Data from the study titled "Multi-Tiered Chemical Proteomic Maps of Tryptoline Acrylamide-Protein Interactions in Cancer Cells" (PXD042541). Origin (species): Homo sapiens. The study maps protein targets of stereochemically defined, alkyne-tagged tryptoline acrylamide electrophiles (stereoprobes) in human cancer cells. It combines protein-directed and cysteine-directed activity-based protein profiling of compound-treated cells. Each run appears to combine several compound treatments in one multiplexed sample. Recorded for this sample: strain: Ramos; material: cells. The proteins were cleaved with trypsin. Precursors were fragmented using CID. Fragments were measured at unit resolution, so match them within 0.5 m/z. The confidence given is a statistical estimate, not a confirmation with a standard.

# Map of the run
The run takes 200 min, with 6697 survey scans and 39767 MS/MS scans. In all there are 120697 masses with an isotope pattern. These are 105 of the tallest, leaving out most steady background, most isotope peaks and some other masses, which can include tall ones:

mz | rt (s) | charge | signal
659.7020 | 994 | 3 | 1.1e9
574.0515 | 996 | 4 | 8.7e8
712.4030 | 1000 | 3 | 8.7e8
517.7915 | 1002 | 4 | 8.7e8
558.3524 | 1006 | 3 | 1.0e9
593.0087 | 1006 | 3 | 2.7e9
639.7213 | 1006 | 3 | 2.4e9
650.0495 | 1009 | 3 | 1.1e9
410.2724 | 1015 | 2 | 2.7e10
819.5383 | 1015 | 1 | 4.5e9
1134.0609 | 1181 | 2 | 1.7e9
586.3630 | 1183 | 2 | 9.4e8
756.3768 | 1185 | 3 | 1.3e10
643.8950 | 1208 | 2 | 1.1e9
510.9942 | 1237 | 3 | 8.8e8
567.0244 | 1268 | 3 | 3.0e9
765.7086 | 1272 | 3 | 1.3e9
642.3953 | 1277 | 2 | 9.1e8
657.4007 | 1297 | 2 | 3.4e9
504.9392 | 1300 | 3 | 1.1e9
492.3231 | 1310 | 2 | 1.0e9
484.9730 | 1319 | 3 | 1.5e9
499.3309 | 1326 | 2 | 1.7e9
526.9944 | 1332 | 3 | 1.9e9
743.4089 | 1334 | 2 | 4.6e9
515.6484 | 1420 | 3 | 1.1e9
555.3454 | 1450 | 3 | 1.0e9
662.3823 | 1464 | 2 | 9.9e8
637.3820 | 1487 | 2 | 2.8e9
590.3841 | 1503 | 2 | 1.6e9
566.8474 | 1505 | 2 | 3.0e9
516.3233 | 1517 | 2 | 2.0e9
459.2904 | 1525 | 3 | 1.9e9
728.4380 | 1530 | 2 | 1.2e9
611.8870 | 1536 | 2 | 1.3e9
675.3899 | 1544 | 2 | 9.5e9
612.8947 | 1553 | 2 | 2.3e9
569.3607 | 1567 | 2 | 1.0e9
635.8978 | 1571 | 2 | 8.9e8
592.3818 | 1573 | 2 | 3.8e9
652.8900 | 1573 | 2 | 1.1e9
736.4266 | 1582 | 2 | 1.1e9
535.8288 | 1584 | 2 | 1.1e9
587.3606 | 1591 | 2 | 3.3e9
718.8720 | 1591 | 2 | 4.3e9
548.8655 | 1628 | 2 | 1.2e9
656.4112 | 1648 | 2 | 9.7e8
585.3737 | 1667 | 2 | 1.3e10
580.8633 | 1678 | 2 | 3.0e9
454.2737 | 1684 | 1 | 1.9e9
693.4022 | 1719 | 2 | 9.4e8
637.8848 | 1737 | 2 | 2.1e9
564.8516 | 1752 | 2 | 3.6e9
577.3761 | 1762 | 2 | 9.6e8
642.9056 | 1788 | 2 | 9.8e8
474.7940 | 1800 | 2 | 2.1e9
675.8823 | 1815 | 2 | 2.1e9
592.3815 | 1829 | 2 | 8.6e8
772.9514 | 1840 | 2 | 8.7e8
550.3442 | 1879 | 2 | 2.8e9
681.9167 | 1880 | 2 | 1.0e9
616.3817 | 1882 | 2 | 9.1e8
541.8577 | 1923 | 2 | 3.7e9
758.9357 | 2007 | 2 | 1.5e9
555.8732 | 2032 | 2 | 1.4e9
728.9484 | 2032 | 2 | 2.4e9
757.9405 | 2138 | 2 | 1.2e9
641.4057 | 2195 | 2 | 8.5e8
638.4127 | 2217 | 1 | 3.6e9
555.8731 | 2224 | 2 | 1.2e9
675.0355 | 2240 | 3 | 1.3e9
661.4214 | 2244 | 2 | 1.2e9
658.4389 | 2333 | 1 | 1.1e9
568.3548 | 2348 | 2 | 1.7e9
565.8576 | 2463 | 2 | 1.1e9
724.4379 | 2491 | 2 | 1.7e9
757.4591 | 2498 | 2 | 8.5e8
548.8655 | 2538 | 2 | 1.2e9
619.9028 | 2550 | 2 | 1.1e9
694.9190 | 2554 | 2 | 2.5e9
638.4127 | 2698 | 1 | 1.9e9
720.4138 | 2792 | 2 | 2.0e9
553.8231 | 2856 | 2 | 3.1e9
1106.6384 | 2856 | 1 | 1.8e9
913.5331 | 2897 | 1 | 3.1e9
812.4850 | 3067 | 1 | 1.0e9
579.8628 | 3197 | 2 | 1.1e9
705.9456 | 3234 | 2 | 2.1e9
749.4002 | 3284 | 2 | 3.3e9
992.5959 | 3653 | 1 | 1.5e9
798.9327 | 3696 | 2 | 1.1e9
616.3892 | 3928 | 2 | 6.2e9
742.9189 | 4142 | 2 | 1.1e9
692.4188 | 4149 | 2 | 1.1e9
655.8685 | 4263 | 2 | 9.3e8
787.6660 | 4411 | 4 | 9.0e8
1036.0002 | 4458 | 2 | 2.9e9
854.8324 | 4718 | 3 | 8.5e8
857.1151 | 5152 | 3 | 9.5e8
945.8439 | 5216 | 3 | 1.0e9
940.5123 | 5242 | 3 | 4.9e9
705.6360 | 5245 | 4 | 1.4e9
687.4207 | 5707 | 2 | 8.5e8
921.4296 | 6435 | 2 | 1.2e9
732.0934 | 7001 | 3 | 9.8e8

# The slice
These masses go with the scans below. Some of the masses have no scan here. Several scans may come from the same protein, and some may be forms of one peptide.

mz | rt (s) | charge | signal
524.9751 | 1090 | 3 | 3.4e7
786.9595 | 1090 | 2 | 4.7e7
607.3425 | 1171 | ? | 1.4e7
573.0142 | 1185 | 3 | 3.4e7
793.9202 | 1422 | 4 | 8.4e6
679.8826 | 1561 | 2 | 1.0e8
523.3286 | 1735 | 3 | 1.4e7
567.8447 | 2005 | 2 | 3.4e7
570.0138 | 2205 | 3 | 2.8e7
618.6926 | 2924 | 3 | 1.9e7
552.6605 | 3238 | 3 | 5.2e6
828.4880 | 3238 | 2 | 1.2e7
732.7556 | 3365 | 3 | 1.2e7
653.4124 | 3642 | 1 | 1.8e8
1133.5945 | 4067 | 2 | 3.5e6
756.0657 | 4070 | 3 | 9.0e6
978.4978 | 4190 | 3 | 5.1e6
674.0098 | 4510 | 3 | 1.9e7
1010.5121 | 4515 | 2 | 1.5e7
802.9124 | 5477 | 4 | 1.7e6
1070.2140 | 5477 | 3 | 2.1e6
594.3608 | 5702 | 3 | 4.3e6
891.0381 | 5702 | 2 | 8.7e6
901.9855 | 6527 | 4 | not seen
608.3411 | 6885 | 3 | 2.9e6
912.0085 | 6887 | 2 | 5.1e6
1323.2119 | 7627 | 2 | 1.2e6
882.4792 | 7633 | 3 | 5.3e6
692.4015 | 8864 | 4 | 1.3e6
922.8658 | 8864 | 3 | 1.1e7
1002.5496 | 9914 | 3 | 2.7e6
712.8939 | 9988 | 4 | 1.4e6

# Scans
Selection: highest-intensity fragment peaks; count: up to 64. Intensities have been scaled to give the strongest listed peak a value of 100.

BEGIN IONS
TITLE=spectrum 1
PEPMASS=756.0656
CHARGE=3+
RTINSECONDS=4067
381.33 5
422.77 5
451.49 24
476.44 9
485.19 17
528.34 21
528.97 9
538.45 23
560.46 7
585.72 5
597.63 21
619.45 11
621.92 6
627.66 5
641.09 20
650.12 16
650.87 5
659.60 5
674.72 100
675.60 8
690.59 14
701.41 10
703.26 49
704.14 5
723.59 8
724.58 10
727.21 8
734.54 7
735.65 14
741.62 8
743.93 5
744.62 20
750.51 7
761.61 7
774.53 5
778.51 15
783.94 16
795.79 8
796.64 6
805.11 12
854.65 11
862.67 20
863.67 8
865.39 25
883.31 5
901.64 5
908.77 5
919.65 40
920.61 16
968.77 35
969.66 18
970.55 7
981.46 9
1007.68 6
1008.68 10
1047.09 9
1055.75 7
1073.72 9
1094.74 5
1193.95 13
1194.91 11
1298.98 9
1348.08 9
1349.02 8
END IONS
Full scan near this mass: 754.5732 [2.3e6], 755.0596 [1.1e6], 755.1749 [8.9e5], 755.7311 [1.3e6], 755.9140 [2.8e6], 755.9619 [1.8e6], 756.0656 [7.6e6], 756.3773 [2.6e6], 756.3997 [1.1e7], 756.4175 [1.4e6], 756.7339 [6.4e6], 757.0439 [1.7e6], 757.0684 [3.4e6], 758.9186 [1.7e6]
What each peak is: y(3) = 451.49, y(4) = 538.45, y(5) = 701.41, y(8) = 968.77, y(8)++ = 485.19, y(10) = 1193.95, y(10)++ = 597.63, y(12)++ = 674.72, y(13)++ = 703.26, b(4) = 619.45, b(5) = 690.59, b(6) = 761.61, b(7) = 862.67, b(8) = 919.65, b(10) = 1073.72, b(12) = 1298.98, b(12)++ = 650.12, b(14)++ = 727.21, b(16)++ = 865.39, y(7)-NH3 = 854.65, b(8)-H2O = 901.64, b(10)-H2O = 1055.75, b(12)-H2O++ = 641.09, b(15)-H2O++ = 774.53, y(14)-H2O++ or b(6)-NH3 = 744.62, b(7) isotope = 863.67, b(8) isotope = 920.61, y(8) isotope = 969.66, y(10) isotope = 1194.91
Match: (+304.21)-EGAGAATGPGPQPGLYSYIR
Estimated confidence: 99%
Not ruled out: none in contention

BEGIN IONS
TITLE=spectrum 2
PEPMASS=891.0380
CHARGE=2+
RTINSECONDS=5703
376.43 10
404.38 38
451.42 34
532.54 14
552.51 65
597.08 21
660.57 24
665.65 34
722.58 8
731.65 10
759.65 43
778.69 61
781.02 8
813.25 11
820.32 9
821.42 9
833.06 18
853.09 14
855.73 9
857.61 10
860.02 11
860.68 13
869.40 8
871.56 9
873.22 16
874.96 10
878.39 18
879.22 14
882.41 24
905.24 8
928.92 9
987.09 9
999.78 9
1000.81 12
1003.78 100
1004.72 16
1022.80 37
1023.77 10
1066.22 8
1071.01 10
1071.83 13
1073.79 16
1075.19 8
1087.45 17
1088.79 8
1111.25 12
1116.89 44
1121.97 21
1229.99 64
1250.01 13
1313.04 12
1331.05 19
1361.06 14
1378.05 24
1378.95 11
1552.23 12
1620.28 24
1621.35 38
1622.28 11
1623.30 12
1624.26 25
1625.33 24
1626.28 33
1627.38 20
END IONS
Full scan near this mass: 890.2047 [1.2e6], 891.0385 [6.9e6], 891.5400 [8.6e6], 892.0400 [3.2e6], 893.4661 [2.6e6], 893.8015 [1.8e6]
What each peak is: y(1) = 451.42, y(2) = 552.51, y(3) = 665.65, y(4) = 778.69, y(6) = 1022.80, y(7) = 1121.97, y(8) = 1250.01, y(9) = 1378.05, b(1) = 404.38, b(2) = 532.54, b(3) = 660.57, b(4) = 759.65, b(6) = 1003.78, b(7) = 1116.89, b(8) = 1229.99, b(9) = 1331.05, b(5)-NH3 = 871.56, b(9)-H2O = 1313.04, a(1) = 376.43, a(4) = 731.65, a(7) = 1088.79, precursor-H2O++ = 882.41, b(6) isotope = 1004.72, y(6) isotope = 1023.77, y(9) isotope = 1378.95
Match: (+304.21)-VQQVEDLLTK(+304.21)
Estimated confidence: 99%
Not ruled out: none in contention

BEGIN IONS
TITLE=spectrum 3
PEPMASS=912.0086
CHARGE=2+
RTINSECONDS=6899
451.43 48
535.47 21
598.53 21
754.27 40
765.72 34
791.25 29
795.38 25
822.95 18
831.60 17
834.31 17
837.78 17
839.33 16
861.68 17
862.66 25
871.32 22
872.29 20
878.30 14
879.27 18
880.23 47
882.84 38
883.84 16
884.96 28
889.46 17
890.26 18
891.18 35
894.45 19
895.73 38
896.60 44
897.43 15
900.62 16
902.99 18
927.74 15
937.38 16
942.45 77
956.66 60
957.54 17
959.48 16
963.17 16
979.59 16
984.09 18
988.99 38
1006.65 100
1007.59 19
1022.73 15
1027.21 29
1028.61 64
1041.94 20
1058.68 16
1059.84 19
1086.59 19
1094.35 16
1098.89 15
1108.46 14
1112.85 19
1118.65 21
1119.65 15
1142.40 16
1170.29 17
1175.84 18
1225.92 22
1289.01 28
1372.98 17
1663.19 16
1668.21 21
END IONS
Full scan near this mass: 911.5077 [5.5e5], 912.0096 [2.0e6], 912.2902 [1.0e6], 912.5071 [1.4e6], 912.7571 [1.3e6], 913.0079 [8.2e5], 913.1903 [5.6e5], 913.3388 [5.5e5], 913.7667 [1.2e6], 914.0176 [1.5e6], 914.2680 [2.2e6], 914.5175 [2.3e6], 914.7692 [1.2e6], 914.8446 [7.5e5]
What each peak is: y(1) = 451.43, y(2) = 598.53, y(5) = 927.74, y(6) = 1028.61, y(7) = 1175.84, y(8) = 1289.01, b(2) = 535.47, b(4) = 795.38, b(5) = 896.60, b(7) = 1112.85, b(8) = 1225.92, b(9) = 1372.98, precursor-H2O++ = 902.99, b(5) isotope = 897.43
Match: (+304.21)-DDLFTSEIFK(+304.21)
Estimated confidence: 99%
Not ruled out: none in contention

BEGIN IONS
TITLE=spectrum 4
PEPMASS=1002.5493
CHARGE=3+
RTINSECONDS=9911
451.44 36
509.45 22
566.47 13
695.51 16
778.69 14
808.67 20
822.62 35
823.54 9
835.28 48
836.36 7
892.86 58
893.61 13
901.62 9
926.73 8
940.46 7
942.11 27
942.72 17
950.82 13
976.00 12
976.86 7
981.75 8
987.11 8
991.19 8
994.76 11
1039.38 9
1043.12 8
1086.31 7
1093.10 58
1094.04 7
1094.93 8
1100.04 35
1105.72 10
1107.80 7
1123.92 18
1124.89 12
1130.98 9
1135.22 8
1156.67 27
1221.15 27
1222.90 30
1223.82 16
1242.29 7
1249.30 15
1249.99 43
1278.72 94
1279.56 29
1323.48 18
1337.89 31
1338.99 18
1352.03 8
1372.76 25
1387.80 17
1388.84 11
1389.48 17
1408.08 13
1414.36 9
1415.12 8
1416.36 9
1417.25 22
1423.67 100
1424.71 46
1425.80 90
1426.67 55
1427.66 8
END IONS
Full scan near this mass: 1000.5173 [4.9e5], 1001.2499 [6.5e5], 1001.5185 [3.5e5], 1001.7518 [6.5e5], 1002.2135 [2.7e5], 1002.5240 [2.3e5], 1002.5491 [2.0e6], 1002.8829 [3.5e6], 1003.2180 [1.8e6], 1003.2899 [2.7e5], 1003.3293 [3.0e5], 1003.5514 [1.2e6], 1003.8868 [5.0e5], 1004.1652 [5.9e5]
What each peak is: y(1) = 451.44, y(2) = 566.47, y(3) = 695.51, y(4) = 808.67, y(5) = 994.76, y(7)++ = 778.69, y(8)++ = 835.28, y(9)++ = 892.86, y(13)++ = 1093.10, y(16)++ = 1249.30, b(2) = 509.45, b(5) = 822.62, b(8) = 1107.80, b(9) = 1222.90, b(10) = 1337.89, b(12)++ = 942.11, b(14)++ = 1100.04, y(6)-H2O = 1105.72, b(5) isotope = 823.54, b(9) isotope = 1223.82, b(10) isotope = 1338.99
Match: (+304.21)-GFPTDATLDDIK(+304.21)EWLEDK(+304.21)
Estimated confidence: 99%
Not ruled out: none in contention

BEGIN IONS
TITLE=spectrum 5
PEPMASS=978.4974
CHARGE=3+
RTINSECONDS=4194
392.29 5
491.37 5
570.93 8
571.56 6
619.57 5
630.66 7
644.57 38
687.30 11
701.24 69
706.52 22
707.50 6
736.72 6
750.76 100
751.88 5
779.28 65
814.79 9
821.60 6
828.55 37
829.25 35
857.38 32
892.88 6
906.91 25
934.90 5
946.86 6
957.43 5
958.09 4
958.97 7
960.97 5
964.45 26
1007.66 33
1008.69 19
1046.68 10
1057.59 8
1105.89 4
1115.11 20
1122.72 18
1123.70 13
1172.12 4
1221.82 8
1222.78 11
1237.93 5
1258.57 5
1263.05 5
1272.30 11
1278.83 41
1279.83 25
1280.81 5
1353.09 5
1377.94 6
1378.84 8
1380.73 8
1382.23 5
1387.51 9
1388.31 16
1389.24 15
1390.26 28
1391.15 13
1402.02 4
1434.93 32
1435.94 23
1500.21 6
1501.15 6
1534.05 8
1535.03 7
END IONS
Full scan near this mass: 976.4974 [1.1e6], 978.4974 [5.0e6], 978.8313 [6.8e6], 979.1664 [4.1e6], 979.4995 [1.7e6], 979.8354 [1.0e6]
What each peak is: y(3) = 392.29, y(4) = 491.37, y(6) = 706.52, y(7) = 821.60, y(9) = 1007.66, y(10) = 1122.72, y(11) = 1221.82, y(12) = 1278.83, y(13) = 1377.94, y(14) = 1434.93, y(15) = 1534.05, y(20)++ = 1258.57, b(5)++ = 644.57, b(6)++ = 701.24, b(7) = 1500.21, b(7)++ = 750.76, b(8)++ = 779.28, b(9)++ = 828.55, b(10)++ = 857.38, b(11)++ = 906.91, b(12)++ = 964.45, b(15)-H2O++ = 1105.89, b(18)-H2O++ = 1263.05, y(6) isotope = 707.50, y(9) isotope = 1008.69, y(10) isotope = 1123.70, y(12) isotope = 1279.83, y(14) isotope = 1435.94, b(7) isotope = 1501.15, y(15) isotope = 1535.03
Match: (+304.21)-NK(+304.21)C(+57.02)EFLVGVGVDGEDNTVGC(+57.02)R
Estimated confidence: 99%
Not ruled out: none in contention

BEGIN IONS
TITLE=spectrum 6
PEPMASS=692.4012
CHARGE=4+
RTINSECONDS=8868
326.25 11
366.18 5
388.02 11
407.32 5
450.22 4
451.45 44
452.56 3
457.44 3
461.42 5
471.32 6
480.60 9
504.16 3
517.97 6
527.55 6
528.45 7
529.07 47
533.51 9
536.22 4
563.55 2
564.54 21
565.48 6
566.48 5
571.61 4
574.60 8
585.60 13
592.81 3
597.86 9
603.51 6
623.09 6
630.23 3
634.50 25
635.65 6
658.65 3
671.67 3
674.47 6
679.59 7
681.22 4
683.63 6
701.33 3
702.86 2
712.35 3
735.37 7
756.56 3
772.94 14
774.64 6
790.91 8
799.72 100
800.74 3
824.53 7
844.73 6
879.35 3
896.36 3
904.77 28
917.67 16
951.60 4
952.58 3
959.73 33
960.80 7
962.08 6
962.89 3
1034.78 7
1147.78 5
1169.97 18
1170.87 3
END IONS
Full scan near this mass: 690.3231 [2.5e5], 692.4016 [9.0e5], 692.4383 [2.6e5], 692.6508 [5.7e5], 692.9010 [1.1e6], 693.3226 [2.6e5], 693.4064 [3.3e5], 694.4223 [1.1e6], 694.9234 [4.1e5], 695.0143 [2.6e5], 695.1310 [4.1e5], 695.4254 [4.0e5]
What each peak is: y(1) = 451.45, y(2) = 564.54, y(4) = 774.64, y(4)++ = 388.02, y(12)++ = 799.72, y(14)++ = 904.77, b(3) = 634.50, b(5) = 844.73, b(6) = 959.73, b(6)++ = 480.60, b(7)++ = 529.07, b(8) = 1169.97, b(8)++ = 585.60, b(10)++ = 683.63, y(1) isotope = 452.56, y(2) isotope = 565.48, b(3) isotope = 635.65, b(6) isotope = 960.80, b(8) isotope = 1170.87
Match: (+304.21)-SELPLDPLPVPTEEGNPLLK(+304.21)
Estimated confidence: 90%
Not ruled out: none in contention

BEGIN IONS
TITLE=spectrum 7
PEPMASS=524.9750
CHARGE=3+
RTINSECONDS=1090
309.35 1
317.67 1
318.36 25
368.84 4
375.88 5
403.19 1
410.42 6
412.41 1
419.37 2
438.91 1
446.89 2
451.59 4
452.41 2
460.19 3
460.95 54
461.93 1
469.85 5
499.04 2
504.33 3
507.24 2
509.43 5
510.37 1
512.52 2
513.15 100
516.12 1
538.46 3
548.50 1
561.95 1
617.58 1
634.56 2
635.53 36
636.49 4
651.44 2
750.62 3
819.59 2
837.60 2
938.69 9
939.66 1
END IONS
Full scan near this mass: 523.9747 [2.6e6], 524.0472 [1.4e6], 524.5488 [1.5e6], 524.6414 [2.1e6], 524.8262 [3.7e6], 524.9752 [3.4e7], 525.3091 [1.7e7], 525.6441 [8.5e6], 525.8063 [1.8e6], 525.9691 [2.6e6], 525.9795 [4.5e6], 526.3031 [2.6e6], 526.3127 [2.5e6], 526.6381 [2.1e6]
What each peak is: y(1) = 451.59, y(2) = 538.46, y(3) = 635.53, y(3)++ = 318.36, y(4)++ = 368.84, b(5) = 750.62, b(5)++ = 375.88, b(6) = 837.60, b(7) = 938.69, b(7)++ = 469.85, b(6)-H2O = 819.59, b(6)-H2O++ = 410.42, b(7)-H2O++ = 460.95, b(8)-H2O++ = 509.43, y(1) isotope = 452.41, y(3) isotope = 636.49, b(7) isotope = 939.66
Match: (+304.21)-TSSAVSTPSK(+304.21)
Estimated confidence: 99%
Not ruled out: none in contention

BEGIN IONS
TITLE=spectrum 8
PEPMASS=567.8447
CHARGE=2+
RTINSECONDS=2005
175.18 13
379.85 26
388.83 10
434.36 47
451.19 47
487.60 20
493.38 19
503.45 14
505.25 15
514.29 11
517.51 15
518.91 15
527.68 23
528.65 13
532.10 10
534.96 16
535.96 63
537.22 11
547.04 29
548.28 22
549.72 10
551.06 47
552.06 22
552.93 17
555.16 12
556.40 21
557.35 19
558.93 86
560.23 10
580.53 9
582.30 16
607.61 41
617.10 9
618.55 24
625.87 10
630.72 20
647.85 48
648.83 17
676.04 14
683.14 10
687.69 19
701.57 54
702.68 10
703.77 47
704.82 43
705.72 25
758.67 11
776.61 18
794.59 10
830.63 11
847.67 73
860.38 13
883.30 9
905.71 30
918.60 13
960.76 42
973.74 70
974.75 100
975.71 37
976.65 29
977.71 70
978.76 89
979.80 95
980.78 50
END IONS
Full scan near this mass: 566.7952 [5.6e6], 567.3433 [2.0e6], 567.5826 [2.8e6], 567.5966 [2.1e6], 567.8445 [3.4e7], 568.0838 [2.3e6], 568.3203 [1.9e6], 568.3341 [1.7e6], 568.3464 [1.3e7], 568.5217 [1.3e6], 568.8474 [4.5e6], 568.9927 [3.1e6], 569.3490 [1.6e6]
What each peak is: y(1) = 175.18, y(5) = 517.51, y(7) = 701.57, b(1) = 434.36, b(3) = 618.55, b(5) = 776.61, b(6) = 847.67, b(7) = 960.76, b(5)-H2O = 758.67, precursor-H2O++ = 558.93, y(7) isotope = 702.68
Match: (+304.21)-EALSAALR
Estimated confidence: 99%
Not ruled out: none in contention

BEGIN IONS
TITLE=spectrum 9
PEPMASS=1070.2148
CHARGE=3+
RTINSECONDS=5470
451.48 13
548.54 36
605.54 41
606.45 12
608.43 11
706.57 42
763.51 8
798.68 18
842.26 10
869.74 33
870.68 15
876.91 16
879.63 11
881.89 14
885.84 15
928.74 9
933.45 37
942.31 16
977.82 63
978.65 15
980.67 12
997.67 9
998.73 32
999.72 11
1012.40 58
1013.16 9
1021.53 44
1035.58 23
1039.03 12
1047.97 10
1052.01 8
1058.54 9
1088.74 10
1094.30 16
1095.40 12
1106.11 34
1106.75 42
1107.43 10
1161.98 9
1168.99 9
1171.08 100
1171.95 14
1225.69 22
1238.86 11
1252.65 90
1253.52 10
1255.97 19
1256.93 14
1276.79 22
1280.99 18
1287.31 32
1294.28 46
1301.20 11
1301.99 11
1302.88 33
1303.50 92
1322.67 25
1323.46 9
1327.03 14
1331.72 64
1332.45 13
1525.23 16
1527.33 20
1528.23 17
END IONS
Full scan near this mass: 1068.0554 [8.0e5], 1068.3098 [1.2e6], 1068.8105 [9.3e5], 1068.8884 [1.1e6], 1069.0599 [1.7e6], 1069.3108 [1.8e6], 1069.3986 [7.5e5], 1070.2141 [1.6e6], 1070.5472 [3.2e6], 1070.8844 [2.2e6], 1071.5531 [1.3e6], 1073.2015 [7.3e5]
What each peak is: y(1) = 451.48, y(2) = 548.54, y(3) = 605.54, y(4) = 706.57, y(5) = 869.74, y(6) = 998.73, y(9) = 1255.97, y(10) = 1327.03, y(22)++ = 1301.20, b(3) = 608.43, b(5) = 879.63, b(13)++ = 842.26, b(14)++ = 885.84, b(15)++ = 942.31, b(16)++ = 977.82, b(19)++ = 1106.11, b(22)++ = 1302.88, y(6)-H2O = 980.67, y(9)-NH3 = 1238.86, b(12)++ or y(13)-H2O++ = 798.68, y(3) isotope = 606.45, y(5) isotope = 870.68, y(6) isotope = 999.72, y(9) isotope = 1256.93
Match: (+304.21)-STDRDWETASAASSLASVAEYTGPK(+304.21)
Estimated confidence: 99%
Not ruled out: none in contention

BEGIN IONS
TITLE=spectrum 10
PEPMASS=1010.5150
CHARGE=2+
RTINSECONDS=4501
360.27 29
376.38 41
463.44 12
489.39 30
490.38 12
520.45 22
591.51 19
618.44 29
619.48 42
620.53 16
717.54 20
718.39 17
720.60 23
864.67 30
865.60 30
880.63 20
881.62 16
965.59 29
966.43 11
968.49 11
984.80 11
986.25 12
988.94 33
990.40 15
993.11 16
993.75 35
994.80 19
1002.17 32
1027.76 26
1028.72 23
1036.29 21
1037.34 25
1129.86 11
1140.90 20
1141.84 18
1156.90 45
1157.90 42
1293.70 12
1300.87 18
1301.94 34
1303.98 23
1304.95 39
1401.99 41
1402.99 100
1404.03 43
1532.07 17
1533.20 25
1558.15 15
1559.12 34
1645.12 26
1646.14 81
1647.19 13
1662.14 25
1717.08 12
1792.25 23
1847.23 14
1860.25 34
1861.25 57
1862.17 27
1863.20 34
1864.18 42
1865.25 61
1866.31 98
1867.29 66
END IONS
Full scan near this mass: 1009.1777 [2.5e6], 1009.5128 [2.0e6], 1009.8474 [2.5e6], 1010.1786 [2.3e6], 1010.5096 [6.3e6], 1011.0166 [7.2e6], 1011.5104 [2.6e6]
What each peak is: y(3) = 360.27, y(4) = 489.39, y(5) = 618.44, y(6) = 717.54, y(7) = 864.67, y(8) = 1027.76, y(9) = 1140.90, y(10) = 1300.87, y(11) = 1401.99, y(13) = 1558.15, y(14) = 1645.12, b(1) = 376.38, b(2) = 463.44, b(3) = 520.45, b(4) = 619.48, b(5) = 720.60, b(6) = 880.63, b(7) = 993.75, b(8) = 1156.90, b(9) = 1303.98, b(10) = 1402.99, b(11) = 1532.07, a(4) = 591.51, y(4) isotope = 490.38, b(4) isotope = 620.53, b(7) isotope = 994.80, y(9) isotope = 1141.84, b(10) isotope = 1404.03
Match: (+304.21)-ASGVTC(+57.02)LYFVEEGQR
Estimated confidence: 99%
Not ruled out: none in contention

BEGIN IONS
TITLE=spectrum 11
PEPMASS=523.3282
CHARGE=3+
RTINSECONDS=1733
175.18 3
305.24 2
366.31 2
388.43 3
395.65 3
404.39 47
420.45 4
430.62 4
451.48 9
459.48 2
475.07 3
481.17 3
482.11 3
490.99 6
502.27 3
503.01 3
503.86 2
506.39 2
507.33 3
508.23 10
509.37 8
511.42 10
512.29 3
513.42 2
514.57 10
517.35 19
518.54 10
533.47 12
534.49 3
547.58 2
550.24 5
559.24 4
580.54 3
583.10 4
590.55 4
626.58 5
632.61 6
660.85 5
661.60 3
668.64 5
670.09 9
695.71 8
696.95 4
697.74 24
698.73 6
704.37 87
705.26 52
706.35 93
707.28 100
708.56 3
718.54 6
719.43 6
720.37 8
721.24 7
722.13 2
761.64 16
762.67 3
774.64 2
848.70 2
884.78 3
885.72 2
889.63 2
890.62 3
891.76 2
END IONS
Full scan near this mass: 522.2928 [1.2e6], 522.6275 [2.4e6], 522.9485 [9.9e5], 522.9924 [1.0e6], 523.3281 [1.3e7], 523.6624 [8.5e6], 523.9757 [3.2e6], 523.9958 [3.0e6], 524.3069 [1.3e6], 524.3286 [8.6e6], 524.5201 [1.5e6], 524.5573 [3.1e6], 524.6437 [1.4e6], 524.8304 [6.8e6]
What each peak is: y(1) = 175.18, y(7)++ = 583.10, b(2) = 533.47, b(3) = 632.61, b(4) = 761.64, b(5) = 848.70, b(7)++ = 697.74, b(1) or y(4)++ = 404.39, precursor-H2O+++ = 517.35, b(2) isotope = 534.49, b(4) isotope = 762.67
Match: (+304.21)-VEVESLK(+304.21)R
Estimated confidence: 60%
Not ruled out: (+304.21)-VEVESIK(+304.21)R (40%)

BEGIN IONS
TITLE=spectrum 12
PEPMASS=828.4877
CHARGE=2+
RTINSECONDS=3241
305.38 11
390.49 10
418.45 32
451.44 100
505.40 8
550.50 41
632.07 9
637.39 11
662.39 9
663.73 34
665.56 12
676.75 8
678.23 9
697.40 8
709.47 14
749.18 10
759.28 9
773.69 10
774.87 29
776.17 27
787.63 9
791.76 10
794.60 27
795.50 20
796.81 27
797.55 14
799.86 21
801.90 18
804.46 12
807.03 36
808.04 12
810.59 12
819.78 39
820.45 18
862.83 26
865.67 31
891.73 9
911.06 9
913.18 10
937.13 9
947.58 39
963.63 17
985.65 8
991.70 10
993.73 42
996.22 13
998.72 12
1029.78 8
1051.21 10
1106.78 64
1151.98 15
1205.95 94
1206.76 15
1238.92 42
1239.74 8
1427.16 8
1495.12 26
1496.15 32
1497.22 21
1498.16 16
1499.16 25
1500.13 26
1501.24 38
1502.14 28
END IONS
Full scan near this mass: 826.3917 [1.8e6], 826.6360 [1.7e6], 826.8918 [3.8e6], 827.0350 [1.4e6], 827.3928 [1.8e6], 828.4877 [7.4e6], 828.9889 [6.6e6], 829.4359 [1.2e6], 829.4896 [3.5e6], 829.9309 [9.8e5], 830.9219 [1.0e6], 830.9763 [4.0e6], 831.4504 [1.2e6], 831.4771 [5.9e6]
What each peak is: y(1) = 451.44, y(2) = 550.50, y(3) = 663.73, y(4) = 791.76, y(5) = 862.83, y(6) = 991.70, y(7) = 1151.98, y(8) = 1238.92, b(1) = 418.45, b(2) = 505.40, b(3) = 665.56, b(4) = 794.60, b(5) = 865.67, b(6) = 993.73, b(7) = 1106.78, b(8) = 1205.95, a(1) = 390.49, a(3) = 637.39, precursor-H2O++ = 819.78, b(8) isotope = 1206.76, y(8) isotope = 1239.74
Match: (+304.21)-LSC(+57.02)EAQLVK(+304.21)
Estimated confidence: 99%
Not ruled out: none in contention

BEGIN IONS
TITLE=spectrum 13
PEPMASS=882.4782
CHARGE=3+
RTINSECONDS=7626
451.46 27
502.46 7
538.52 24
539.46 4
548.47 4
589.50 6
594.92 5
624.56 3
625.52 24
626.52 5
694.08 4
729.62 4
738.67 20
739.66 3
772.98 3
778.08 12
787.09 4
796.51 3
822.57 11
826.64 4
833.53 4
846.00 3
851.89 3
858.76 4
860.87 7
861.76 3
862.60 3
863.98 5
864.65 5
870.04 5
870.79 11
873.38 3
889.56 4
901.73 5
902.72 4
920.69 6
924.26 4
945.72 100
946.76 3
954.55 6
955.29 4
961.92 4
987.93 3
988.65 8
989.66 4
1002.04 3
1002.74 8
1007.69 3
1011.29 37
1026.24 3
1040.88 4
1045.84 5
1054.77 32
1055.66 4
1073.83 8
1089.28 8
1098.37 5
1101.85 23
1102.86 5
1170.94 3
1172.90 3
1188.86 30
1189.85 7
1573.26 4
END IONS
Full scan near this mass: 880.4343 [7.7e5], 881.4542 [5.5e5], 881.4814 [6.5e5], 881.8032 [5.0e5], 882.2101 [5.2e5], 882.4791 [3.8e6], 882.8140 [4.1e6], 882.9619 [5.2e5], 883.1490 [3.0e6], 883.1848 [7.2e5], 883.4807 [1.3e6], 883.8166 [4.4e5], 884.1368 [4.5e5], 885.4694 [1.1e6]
What each peak is: y(1) = 451.46, y(2) = 538.52, y(3) = 625.52, y(4) = 738.67, y(5) = 901.73, y(6) = 1002.74, y(7) = 1073.83, y(8) = 1172.90, y(11)++ = 729.62, y(12)++ = 772.98, b(2) = 548.47, b(5) = 889.56, b(6) = 988.65, b(7) = 1101.85, b(8) = 1188.86, b(10)++ = 694.08, b(12)++ = 787.09, b(13)++ = 822.57, b(16)++ = 1011.29, b(17)++ = 1054.77, b(12)-H2O++ = 778.08, b(15)-H2O++ = 945.72, b(18)-H2O++ = 1089.28, y(2) isotope = 539.46, y(3) isotope = 626.52, y(4) isotope = 739.66, y(5) isotope = 902.72, b(6) isotope = 989.66, b(7) isotope = 1102.86, b(8) isotope = 1189.85
Match: (+304.21)-ENPEDVLSPTSVATYLSSK(+304.21)
Estimated confidence: 99%
Not ruled out: none in contention

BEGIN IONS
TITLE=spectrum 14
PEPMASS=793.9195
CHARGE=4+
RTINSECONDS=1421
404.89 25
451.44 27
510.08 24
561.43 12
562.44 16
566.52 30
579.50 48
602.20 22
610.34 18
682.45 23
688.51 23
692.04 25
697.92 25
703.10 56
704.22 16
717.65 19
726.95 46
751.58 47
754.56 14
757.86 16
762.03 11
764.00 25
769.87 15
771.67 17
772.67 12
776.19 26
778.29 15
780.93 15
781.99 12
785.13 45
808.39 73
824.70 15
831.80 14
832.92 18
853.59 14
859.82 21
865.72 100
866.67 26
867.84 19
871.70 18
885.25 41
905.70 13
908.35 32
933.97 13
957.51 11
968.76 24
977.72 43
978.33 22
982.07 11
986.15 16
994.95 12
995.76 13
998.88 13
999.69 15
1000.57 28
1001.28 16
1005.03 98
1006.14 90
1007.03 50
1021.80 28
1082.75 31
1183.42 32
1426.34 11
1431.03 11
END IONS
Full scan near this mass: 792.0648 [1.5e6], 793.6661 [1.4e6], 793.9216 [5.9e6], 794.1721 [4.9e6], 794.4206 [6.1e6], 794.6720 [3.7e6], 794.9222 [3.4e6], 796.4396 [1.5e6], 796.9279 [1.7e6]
What each peak is: y(1) = 451.44, y(2) = 579.50, y(4) = 751.58, y(6) = 995.76, y(7) = 1082.75, y(10)++ = 682.45, y(12)++ = 754.56, y(15)++ = 885.25, y(17)++ = 986.15, y(18)++ = 1021.80, y(21)++ = 1183.42, b(2)++ = 404.89, b(4)++ = 510.08, b(5)++ = 566.52, b(6)++ = 602.20, b(8)++ = 703.10, b(15)++ = 977.72, b(17)+++ = 726.95, b(21)+++ = 865.72, b(22)+++ = 908.35, y(2)-NH3 = 562.44, b(11)-H2O++ = 824.70, b(15)-H2O++ = 968.76, y(2)-H2O or y(14)+++ = 561.43, b(19)+++ or b(2) = 808.39, b(3) or b(13)++ = 905.70
Match: (+304.21)-K(+304.21)APLLASDSSSSGGSHSEDGDQK(+304.21)
Estimated confidence: 99%
Not ruled out: none in contention

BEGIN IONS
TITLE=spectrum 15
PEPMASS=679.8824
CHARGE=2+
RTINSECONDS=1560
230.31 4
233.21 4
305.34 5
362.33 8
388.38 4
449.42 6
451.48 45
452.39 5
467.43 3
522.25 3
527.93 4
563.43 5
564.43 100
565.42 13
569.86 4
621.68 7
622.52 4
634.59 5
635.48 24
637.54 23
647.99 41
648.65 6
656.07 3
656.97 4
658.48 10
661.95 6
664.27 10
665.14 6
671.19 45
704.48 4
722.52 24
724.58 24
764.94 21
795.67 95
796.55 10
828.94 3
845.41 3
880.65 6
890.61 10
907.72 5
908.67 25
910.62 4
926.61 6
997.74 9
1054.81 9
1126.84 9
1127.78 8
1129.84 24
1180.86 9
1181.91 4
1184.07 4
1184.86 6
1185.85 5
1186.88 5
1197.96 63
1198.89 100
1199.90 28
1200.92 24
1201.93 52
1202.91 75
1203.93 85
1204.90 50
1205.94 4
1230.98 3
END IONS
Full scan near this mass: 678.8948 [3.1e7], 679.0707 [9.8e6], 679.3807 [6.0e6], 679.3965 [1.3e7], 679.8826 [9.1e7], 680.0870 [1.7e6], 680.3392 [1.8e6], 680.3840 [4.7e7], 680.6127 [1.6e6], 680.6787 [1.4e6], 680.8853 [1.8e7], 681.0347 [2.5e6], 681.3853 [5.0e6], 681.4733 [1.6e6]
What each peak is: y(1) = 451.48, y(2) = 637.54, y(3) = 724.58, y(4) = 795.67, y(5) = 910.62, y(6) = 997.74, b(1) = 362.33, b(2) = 449.42, b(3) = 564.43, b(4) = 635.48, b(5) = 722.52, b(6) = 908.67, b(5)-H2O = 704.48, b(6)-H2O = 890.61, a(6) = 880.65, precursor-H2O++ = 671.19, y(1) isotope = 452.39, b(3) isotope = 565.42, y(4) isotope = 796.55
Match: (+304.21)-GSDASWK(+304.21)
Estimated confidence: 99%
Not ruled out: none in contention

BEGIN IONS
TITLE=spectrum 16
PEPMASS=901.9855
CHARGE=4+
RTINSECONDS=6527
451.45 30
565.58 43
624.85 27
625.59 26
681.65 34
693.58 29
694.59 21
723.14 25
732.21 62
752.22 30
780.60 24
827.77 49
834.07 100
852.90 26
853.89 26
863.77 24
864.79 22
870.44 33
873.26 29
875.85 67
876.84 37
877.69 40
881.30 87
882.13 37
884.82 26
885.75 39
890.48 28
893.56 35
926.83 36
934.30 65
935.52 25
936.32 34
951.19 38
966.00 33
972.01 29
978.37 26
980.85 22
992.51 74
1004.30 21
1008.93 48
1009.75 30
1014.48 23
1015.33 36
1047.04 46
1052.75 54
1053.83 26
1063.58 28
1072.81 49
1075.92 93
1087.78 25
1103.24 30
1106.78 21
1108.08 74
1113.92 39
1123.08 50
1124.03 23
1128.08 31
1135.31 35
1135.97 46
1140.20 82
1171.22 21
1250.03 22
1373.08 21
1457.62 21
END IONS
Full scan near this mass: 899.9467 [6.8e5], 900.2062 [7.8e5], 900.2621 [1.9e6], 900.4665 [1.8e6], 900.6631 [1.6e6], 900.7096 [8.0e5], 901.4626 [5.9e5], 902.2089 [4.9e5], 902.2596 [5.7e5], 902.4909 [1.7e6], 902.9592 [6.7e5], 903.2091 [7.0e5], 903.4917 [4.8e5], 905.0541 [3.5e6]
What each peak is: y(1) = 451.45, y(2) = 565.58, y(3) = 693.58, y(5) = 863.77, y(7) = 1108.08, y(15)++ = 1123.08, b(8) = 1135.97, b(18)++ = 1250.03
Match: (+304.21)-VFNNIGADLLTGSESENK(+304.21)EDGLQNK(+304.21)
Estimated confidence: 99%
Not ruled out: none in contention

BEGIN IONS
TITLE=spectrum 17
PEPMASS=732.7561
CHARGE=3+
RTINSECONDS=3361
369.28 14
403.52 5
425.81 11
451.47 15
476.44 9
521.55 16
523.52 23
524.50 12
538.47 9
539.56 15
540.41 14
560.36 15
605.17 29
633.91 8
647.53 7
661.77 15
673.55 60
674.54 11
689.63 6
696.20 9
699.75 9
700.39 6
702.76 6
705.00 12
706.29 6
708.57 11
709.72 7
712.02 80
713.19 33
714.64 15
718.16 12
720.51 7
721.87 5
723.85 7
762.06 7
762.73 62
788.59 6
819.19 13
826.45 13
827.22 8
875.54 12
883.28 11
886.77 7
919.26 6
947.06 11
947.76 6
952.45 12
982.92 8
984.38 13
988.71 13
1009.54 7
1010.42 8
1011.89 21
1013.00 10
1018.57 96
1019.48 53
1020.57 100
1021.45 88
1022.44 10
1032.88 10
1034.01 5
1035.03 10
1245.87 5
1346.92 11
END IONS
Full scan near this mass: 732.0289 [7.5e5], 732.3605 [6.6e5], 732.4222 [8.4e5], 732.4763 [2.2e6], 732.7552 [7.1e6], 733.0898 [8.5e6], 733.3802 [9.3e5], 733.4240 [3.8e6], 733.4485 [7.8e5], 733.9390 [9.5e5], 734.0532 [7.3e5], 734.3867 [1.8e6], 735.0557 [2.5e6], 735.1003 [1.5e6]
What each peak is: y(4) = 560.36, y(5) = 673.55, y(6) = 788.59, y(7) = 875.54, y(8) = 988.71, y(10) = 1245.87, y(11) = 1346.92, b(3)++ = 476.44, b(5)++ = 605.17, b(6)++ = 661.77, b(7)++ = 705.00, b(8)++ = 762.73, b(9)++ = 819.19, b(10)++ = 883.28, b(11)++ = 947.06, b(12)++ = 1011.89, b(7)-H2O++ = 696.20, y(5) isotope = 674.54
Match: (+304.21)-K(+304.21)ITQELSDLQQER
Estimated confidence: 99%
Not ruled out: none in contention

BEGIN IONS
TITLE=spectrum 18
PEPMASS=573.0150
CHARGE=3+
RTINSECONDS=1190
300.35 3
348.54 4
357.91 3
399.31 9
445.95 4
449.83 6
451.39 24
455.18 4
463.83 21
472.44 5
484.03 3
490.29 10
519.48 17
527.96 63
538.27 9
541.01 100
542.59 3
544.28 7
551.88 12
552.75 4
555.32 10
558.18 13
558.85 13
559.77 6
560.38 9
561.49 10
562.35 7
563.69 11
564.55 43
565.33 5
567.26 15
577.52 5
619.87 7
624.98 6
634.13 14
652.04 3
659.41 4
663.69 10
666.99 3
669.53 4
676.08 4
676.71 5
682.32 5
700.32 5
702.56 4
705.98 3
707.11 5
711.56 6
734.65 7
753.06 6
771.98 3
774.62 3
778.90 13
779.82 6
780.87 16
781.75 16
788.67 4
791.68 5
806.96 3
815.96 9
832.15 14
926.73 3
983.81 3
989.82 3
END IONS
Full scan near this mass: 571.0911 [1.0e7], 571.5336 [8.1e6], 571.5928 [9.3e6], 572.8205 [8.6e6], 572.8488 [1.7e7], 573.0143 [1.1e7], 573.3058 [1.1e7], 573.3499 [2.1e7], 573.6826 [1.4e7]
What each peak is: y(1) = 451.39, y(2) = 564.55, y(3) = 663.69, y(4) = 791.68, b(2) = 555.32, b(3) = 669.53, b(4)++ = 399.31, b(5) = 926.73, b(5)++ = 463.83, b(6)++ = 527.96, b(7)++ = 577.52, b(8)++ = 634.13, precursor-H2O+++ = 567.26
Match: (+304.21)-LHNQEQVIK(+304.21)
Estimated confidence: 99%
Not ruled out: none in contention

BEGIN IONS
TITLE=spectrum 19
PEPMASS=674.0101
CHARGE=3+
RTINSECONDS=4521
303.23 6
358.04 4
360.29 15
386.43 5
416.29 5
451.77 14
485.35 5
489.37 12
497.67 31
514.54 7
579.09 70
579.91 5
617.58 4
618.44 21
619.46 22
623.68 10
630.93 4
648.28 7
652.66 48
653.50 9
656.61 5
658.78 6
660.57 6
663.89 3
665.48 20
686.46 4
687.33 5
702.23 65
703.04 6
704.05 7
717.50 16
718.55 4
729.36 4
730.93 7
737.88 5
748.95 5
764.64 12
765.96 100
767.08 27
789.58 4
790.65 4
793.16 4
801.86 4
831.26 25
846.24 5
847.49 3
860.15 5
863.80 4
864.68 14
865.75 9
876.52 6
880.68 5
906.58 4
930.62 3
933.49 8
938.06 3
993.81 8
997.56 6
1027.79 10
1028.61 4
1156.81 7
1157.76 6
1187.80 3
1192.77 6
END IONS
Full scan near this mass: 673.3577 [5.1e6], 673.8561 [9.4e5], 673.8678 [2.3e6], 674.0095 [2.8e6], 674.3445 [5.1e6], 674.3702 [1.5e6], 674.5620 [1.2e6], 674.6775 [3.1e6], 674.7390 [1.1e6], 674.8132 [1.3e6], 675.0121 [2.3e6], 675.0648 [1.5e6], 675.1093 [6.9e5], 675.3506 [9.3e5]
The same neutral mass as scan 10, in a different charge state and at about the same time. The peaks in common include scan 10's b(6), b(7), b(8), y(3), y(4), y(5), y(6) and y(7).
What each peak is: y(2) = 303.23, y(3) = 360.29, y(4) = 489.37, y(5) = 618.44, y(6) = 717.50, y(7) = 864.68, y(8)++ = 514.54, b(4) = 619.46, b(6) = 880.68, b(7) = 993.81, b(7)++ = 497.67, b(8) = 1156.81, b(8)++ = 579.09, b(9)++ = 652.66, b(10)++ = 702.23, b(12)++ = 831.26, y(7)-NH3 = 847.49, y(6) isotope = 718.55, y(7) isotope = 865.75, b(8) isotope = 1157.76
Match: (+304.21)-ASGVTC(+57.02)LYFVEEGQR
Estimated confidence: 99%
Not ruled out: none in contention

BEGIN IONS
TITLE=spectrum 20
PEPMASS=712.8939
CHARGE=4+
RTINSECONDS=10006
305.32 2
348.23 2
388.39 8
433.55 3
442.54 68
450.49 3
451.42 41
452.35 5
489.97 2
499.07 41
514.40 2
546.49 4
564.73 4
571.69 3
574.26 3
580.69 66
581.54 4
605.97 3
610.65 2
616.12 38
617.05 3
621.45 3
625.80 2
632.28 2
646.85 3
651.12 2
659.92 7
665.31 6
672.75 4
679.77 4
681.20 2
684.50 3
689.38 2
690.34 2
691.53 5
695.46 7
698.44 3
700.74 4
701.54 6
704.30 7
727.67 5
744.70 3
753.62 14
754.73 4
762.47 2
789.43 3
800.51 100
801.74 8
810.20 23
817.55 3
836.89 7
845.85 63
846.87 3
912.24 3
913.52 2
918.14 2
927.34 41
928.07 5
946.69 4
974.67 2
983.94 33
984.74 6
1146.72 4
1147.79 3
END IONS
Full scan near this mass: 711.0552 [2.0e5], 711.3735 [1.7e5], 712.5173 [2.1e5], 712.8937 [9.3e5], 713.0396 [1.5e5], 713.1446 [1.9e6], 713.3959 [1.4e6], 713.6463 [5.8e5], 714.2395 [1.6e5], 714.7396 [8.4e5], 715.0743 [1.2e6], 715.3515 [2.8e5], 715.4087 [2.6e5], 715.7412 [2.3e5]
What each peak is: y(1) = 451.42, y(2)++ = 442.54, y(3)++ = 499.07, y(4)++ = 580.69, y(5)++ = 616.12, b(6) = 704.30, b(7) = 817.55, b(10) = 1146.72, b(13)++ = 753.62, b(14)++ = 810.20, b(15)++ = 845.85, b(16)++ = 927.34, b(17)++ = 983.94, y(1) isotope = 452.35, b(10) isotope = 1147.79
Match: ADLEM(+15.99)QIESLTEELAYLK(+304.21)K(+304.21)
Estimated confidence: 99%
Not ruled out: none in contention

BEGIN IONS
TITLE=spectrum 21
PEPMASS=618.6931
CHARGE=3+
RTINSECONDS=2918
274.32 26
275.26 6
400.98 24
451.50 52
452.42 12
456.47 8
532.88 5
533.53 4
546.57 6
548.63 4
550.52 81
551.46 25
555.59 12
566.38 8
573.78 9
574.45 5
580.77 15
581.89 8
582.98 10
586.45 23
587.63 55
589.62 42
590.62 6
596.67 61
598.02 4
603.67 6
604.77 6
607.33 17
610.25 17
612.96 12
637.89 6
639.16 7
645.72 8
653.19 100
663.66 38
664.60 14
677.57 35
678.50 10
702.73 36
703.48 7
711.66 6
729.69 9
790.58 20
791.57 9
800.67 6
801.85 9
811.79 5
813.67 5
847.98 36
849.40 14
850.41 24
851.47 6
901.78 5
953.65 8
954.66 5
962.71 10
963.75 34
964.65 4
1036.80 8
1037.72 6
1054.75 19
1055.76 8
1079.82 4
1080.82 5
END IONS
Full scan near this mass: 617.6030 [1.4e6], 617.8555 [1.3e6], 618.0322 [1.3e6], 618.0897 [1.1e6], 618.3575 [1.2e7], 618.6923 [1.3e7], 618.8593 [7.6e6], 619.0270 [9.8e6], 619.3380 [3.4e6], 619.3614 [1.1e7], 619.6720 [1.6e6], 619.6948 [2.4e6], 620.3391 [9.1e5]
What each peak is: y(1) = 451.50, y(2) = 550.52, y(3) = 663.66, y(4) = 800.67, y(4)++ = 400.98, y(5) = 901.78, y(6)++ = 532.88, y(7)++ = 589.62, b(3) = 677.57, b(4) = 790.58, b(5) = 953.65, b(6) = 1054.75, b(7)++ = 596.67, b(8)++ = 653.19, b(9)++ = 702.73, b(7)-H2O++ = 587.63, precursor-H2O+++ = 612.96, y(1) isotope = 452.42, y(2) isotope = 551.46, y(3) isotope = 664.60, b(3) isotope = 678.50, b(4) isotope = 791.57, b(5) isotope = 954.66, b(6) isotope = 1055.76
Match: (+304.21)-EQDIYTHLVK(+304.21)
Estimated confidence: 99%
Not ruled out: none in contention

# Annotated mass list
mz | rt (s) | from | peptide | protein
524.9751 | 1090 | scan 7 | (+304.21)-TSSAVSTPSK(+304.21) | RBM27
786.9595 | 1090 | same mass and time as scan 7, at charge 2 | (+304.21)-TSSAVSTPSK(+304.21) | RBM27
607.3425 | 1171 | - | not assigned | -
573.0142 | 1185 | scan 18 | (+304.21)-LHNQEQVIK(+304.21) | CDK5RAP2
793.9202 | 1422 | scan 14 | (+304.21)-K(+304.21)APLLASDSSSSGGSHSEDGDQK(+304.21) | PPP6R2
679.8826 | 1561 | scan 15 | (+304.21)-GSDASWK(+304.21) | NAF1
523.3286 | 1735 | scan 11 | (+304.21)-VEVESLK(+304.21)R (I or L uncertain) | CDK5RAP2 (or a close relative)
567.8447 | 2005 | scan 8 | (+304.21)-EALSAALR | CDK5RAP2
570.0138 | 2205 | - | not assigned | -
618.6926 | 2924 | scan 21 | (+304.21)-EQDIYTHLVK(+304.21) | CDK5RAP2
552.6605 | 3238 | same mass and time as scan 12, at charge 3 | (+304.21)-LSC(+57.02)EAQLVK(+304.21) | CDK5RAP2
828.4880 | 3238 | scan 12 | (+304.21)-LSC(+57.02)EAQLVK(+304.21) | CDK5RAP2
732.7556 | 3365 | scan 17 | (+304.21)-K(+304.21)ITQELSDLQQER | CDK5RAP2
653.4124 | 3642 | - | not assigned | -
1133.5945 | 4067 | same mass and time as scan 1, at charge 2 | (+304.21)-EGAGAATGPGPQPGLYSYIR | TRMT2A
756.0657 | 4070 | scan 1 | (+304.21)-EGAGAATGPGPQPGLYSYIR | TRMT2A
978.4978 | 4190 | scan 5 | (+304.21)-NK(+304.21)C(+57.02)EFLVGVGVDGEDNTVGC(+57.02)R | TRMT2A
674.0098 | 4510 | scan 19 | (+304.21)-ASGVTC(+57.02)LYFVEEGQR | TRMT2A
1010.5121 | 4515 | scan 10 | (+304.21)-ASGVTC(+57.02)LYFVEEGQR | TRMT2A
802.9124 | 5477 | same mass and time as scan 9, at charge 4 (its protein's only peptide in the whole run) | (+304.21)-STDRDWETASAASSLASVAEYTGPK(+304.21) | CAMSAP1 (rests on one peptide)
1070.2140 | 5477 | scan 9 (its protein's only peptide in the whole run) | (+304.21)-STDRDWETASAASSLASVAEYTGPK(+304.21) | CAMSAP1 (rests on one peptide)
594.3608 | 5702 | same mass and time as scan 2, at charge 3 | (+304.21)-VQQVEDLLTK(+304.21) | CDK5RAP2
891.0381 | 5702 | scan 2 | (+304.21)-VQQVEDLLTK(+304.21) | CDK5RAP2
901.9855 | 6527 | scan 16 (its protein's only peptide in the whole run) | (+304.21)-VFNNIGADLLTGSESENK(+304.21)EDGLQNK(+304.21) | SCYL2 (rests on one peptide)
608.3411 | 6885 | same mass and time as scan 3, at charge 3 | (+304.21)-DDLFTSEIFK(+304.21) | TRMT2A
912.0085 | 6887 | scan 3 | (+304.21)-DDLFTSEIFK(+304.21) | TRMT2A
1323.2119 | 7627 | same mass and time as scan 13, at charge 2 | (+304.21)-ENPEDVLSPTSVATYLSSK(+304.21) | CDK5RAP2
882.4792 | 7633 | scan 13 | (+304.21)-ENPEDVLSPTSVATYLSSK(+304.21) | CDK5RAP2
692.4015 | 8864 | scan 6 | (+304.21)-SELPLDPLPVPTEEGNPLLK(+304.21) | SLC1A5
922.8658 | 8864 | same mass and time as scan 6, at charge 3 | (+304.21)-SELPLDPLPVPTEEGNPLLK(+304.21) | SLC1A5
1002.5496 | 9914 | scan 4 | (+304.21)-GFPTDATLDDIK(+304.21)EWLEDK(+304.21) | SSB
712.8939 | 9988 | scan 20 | ADLEM(+15.99)QIESLTEELAYLK(+304.21)K(+304.21) | KRT10 (or a close relative), a contaminant

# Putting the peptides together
- Scans 1, 3, 5, 10 and 19: 4 peptides of tRNA (uracil-5-)-methyltransferase homolog A (TRMT2A, Q8IZ69). These scans cover residues 45-74, 241-261 and 360-374 of its 625 residues.
- Scans 2, 8, 11, 12, 13, 17, 18 and 21: 8 peptides of CDK5 regulatory subunit-associated protein 2 (CDK5RAP2, Q96SN8). These scans cover residues 108-115, 153-162, 377-384, 403-415, 472-480, 560-569, 851-859 and 1067-1085 of its 1893 residues. 1 of the peptides could also come from a close relative.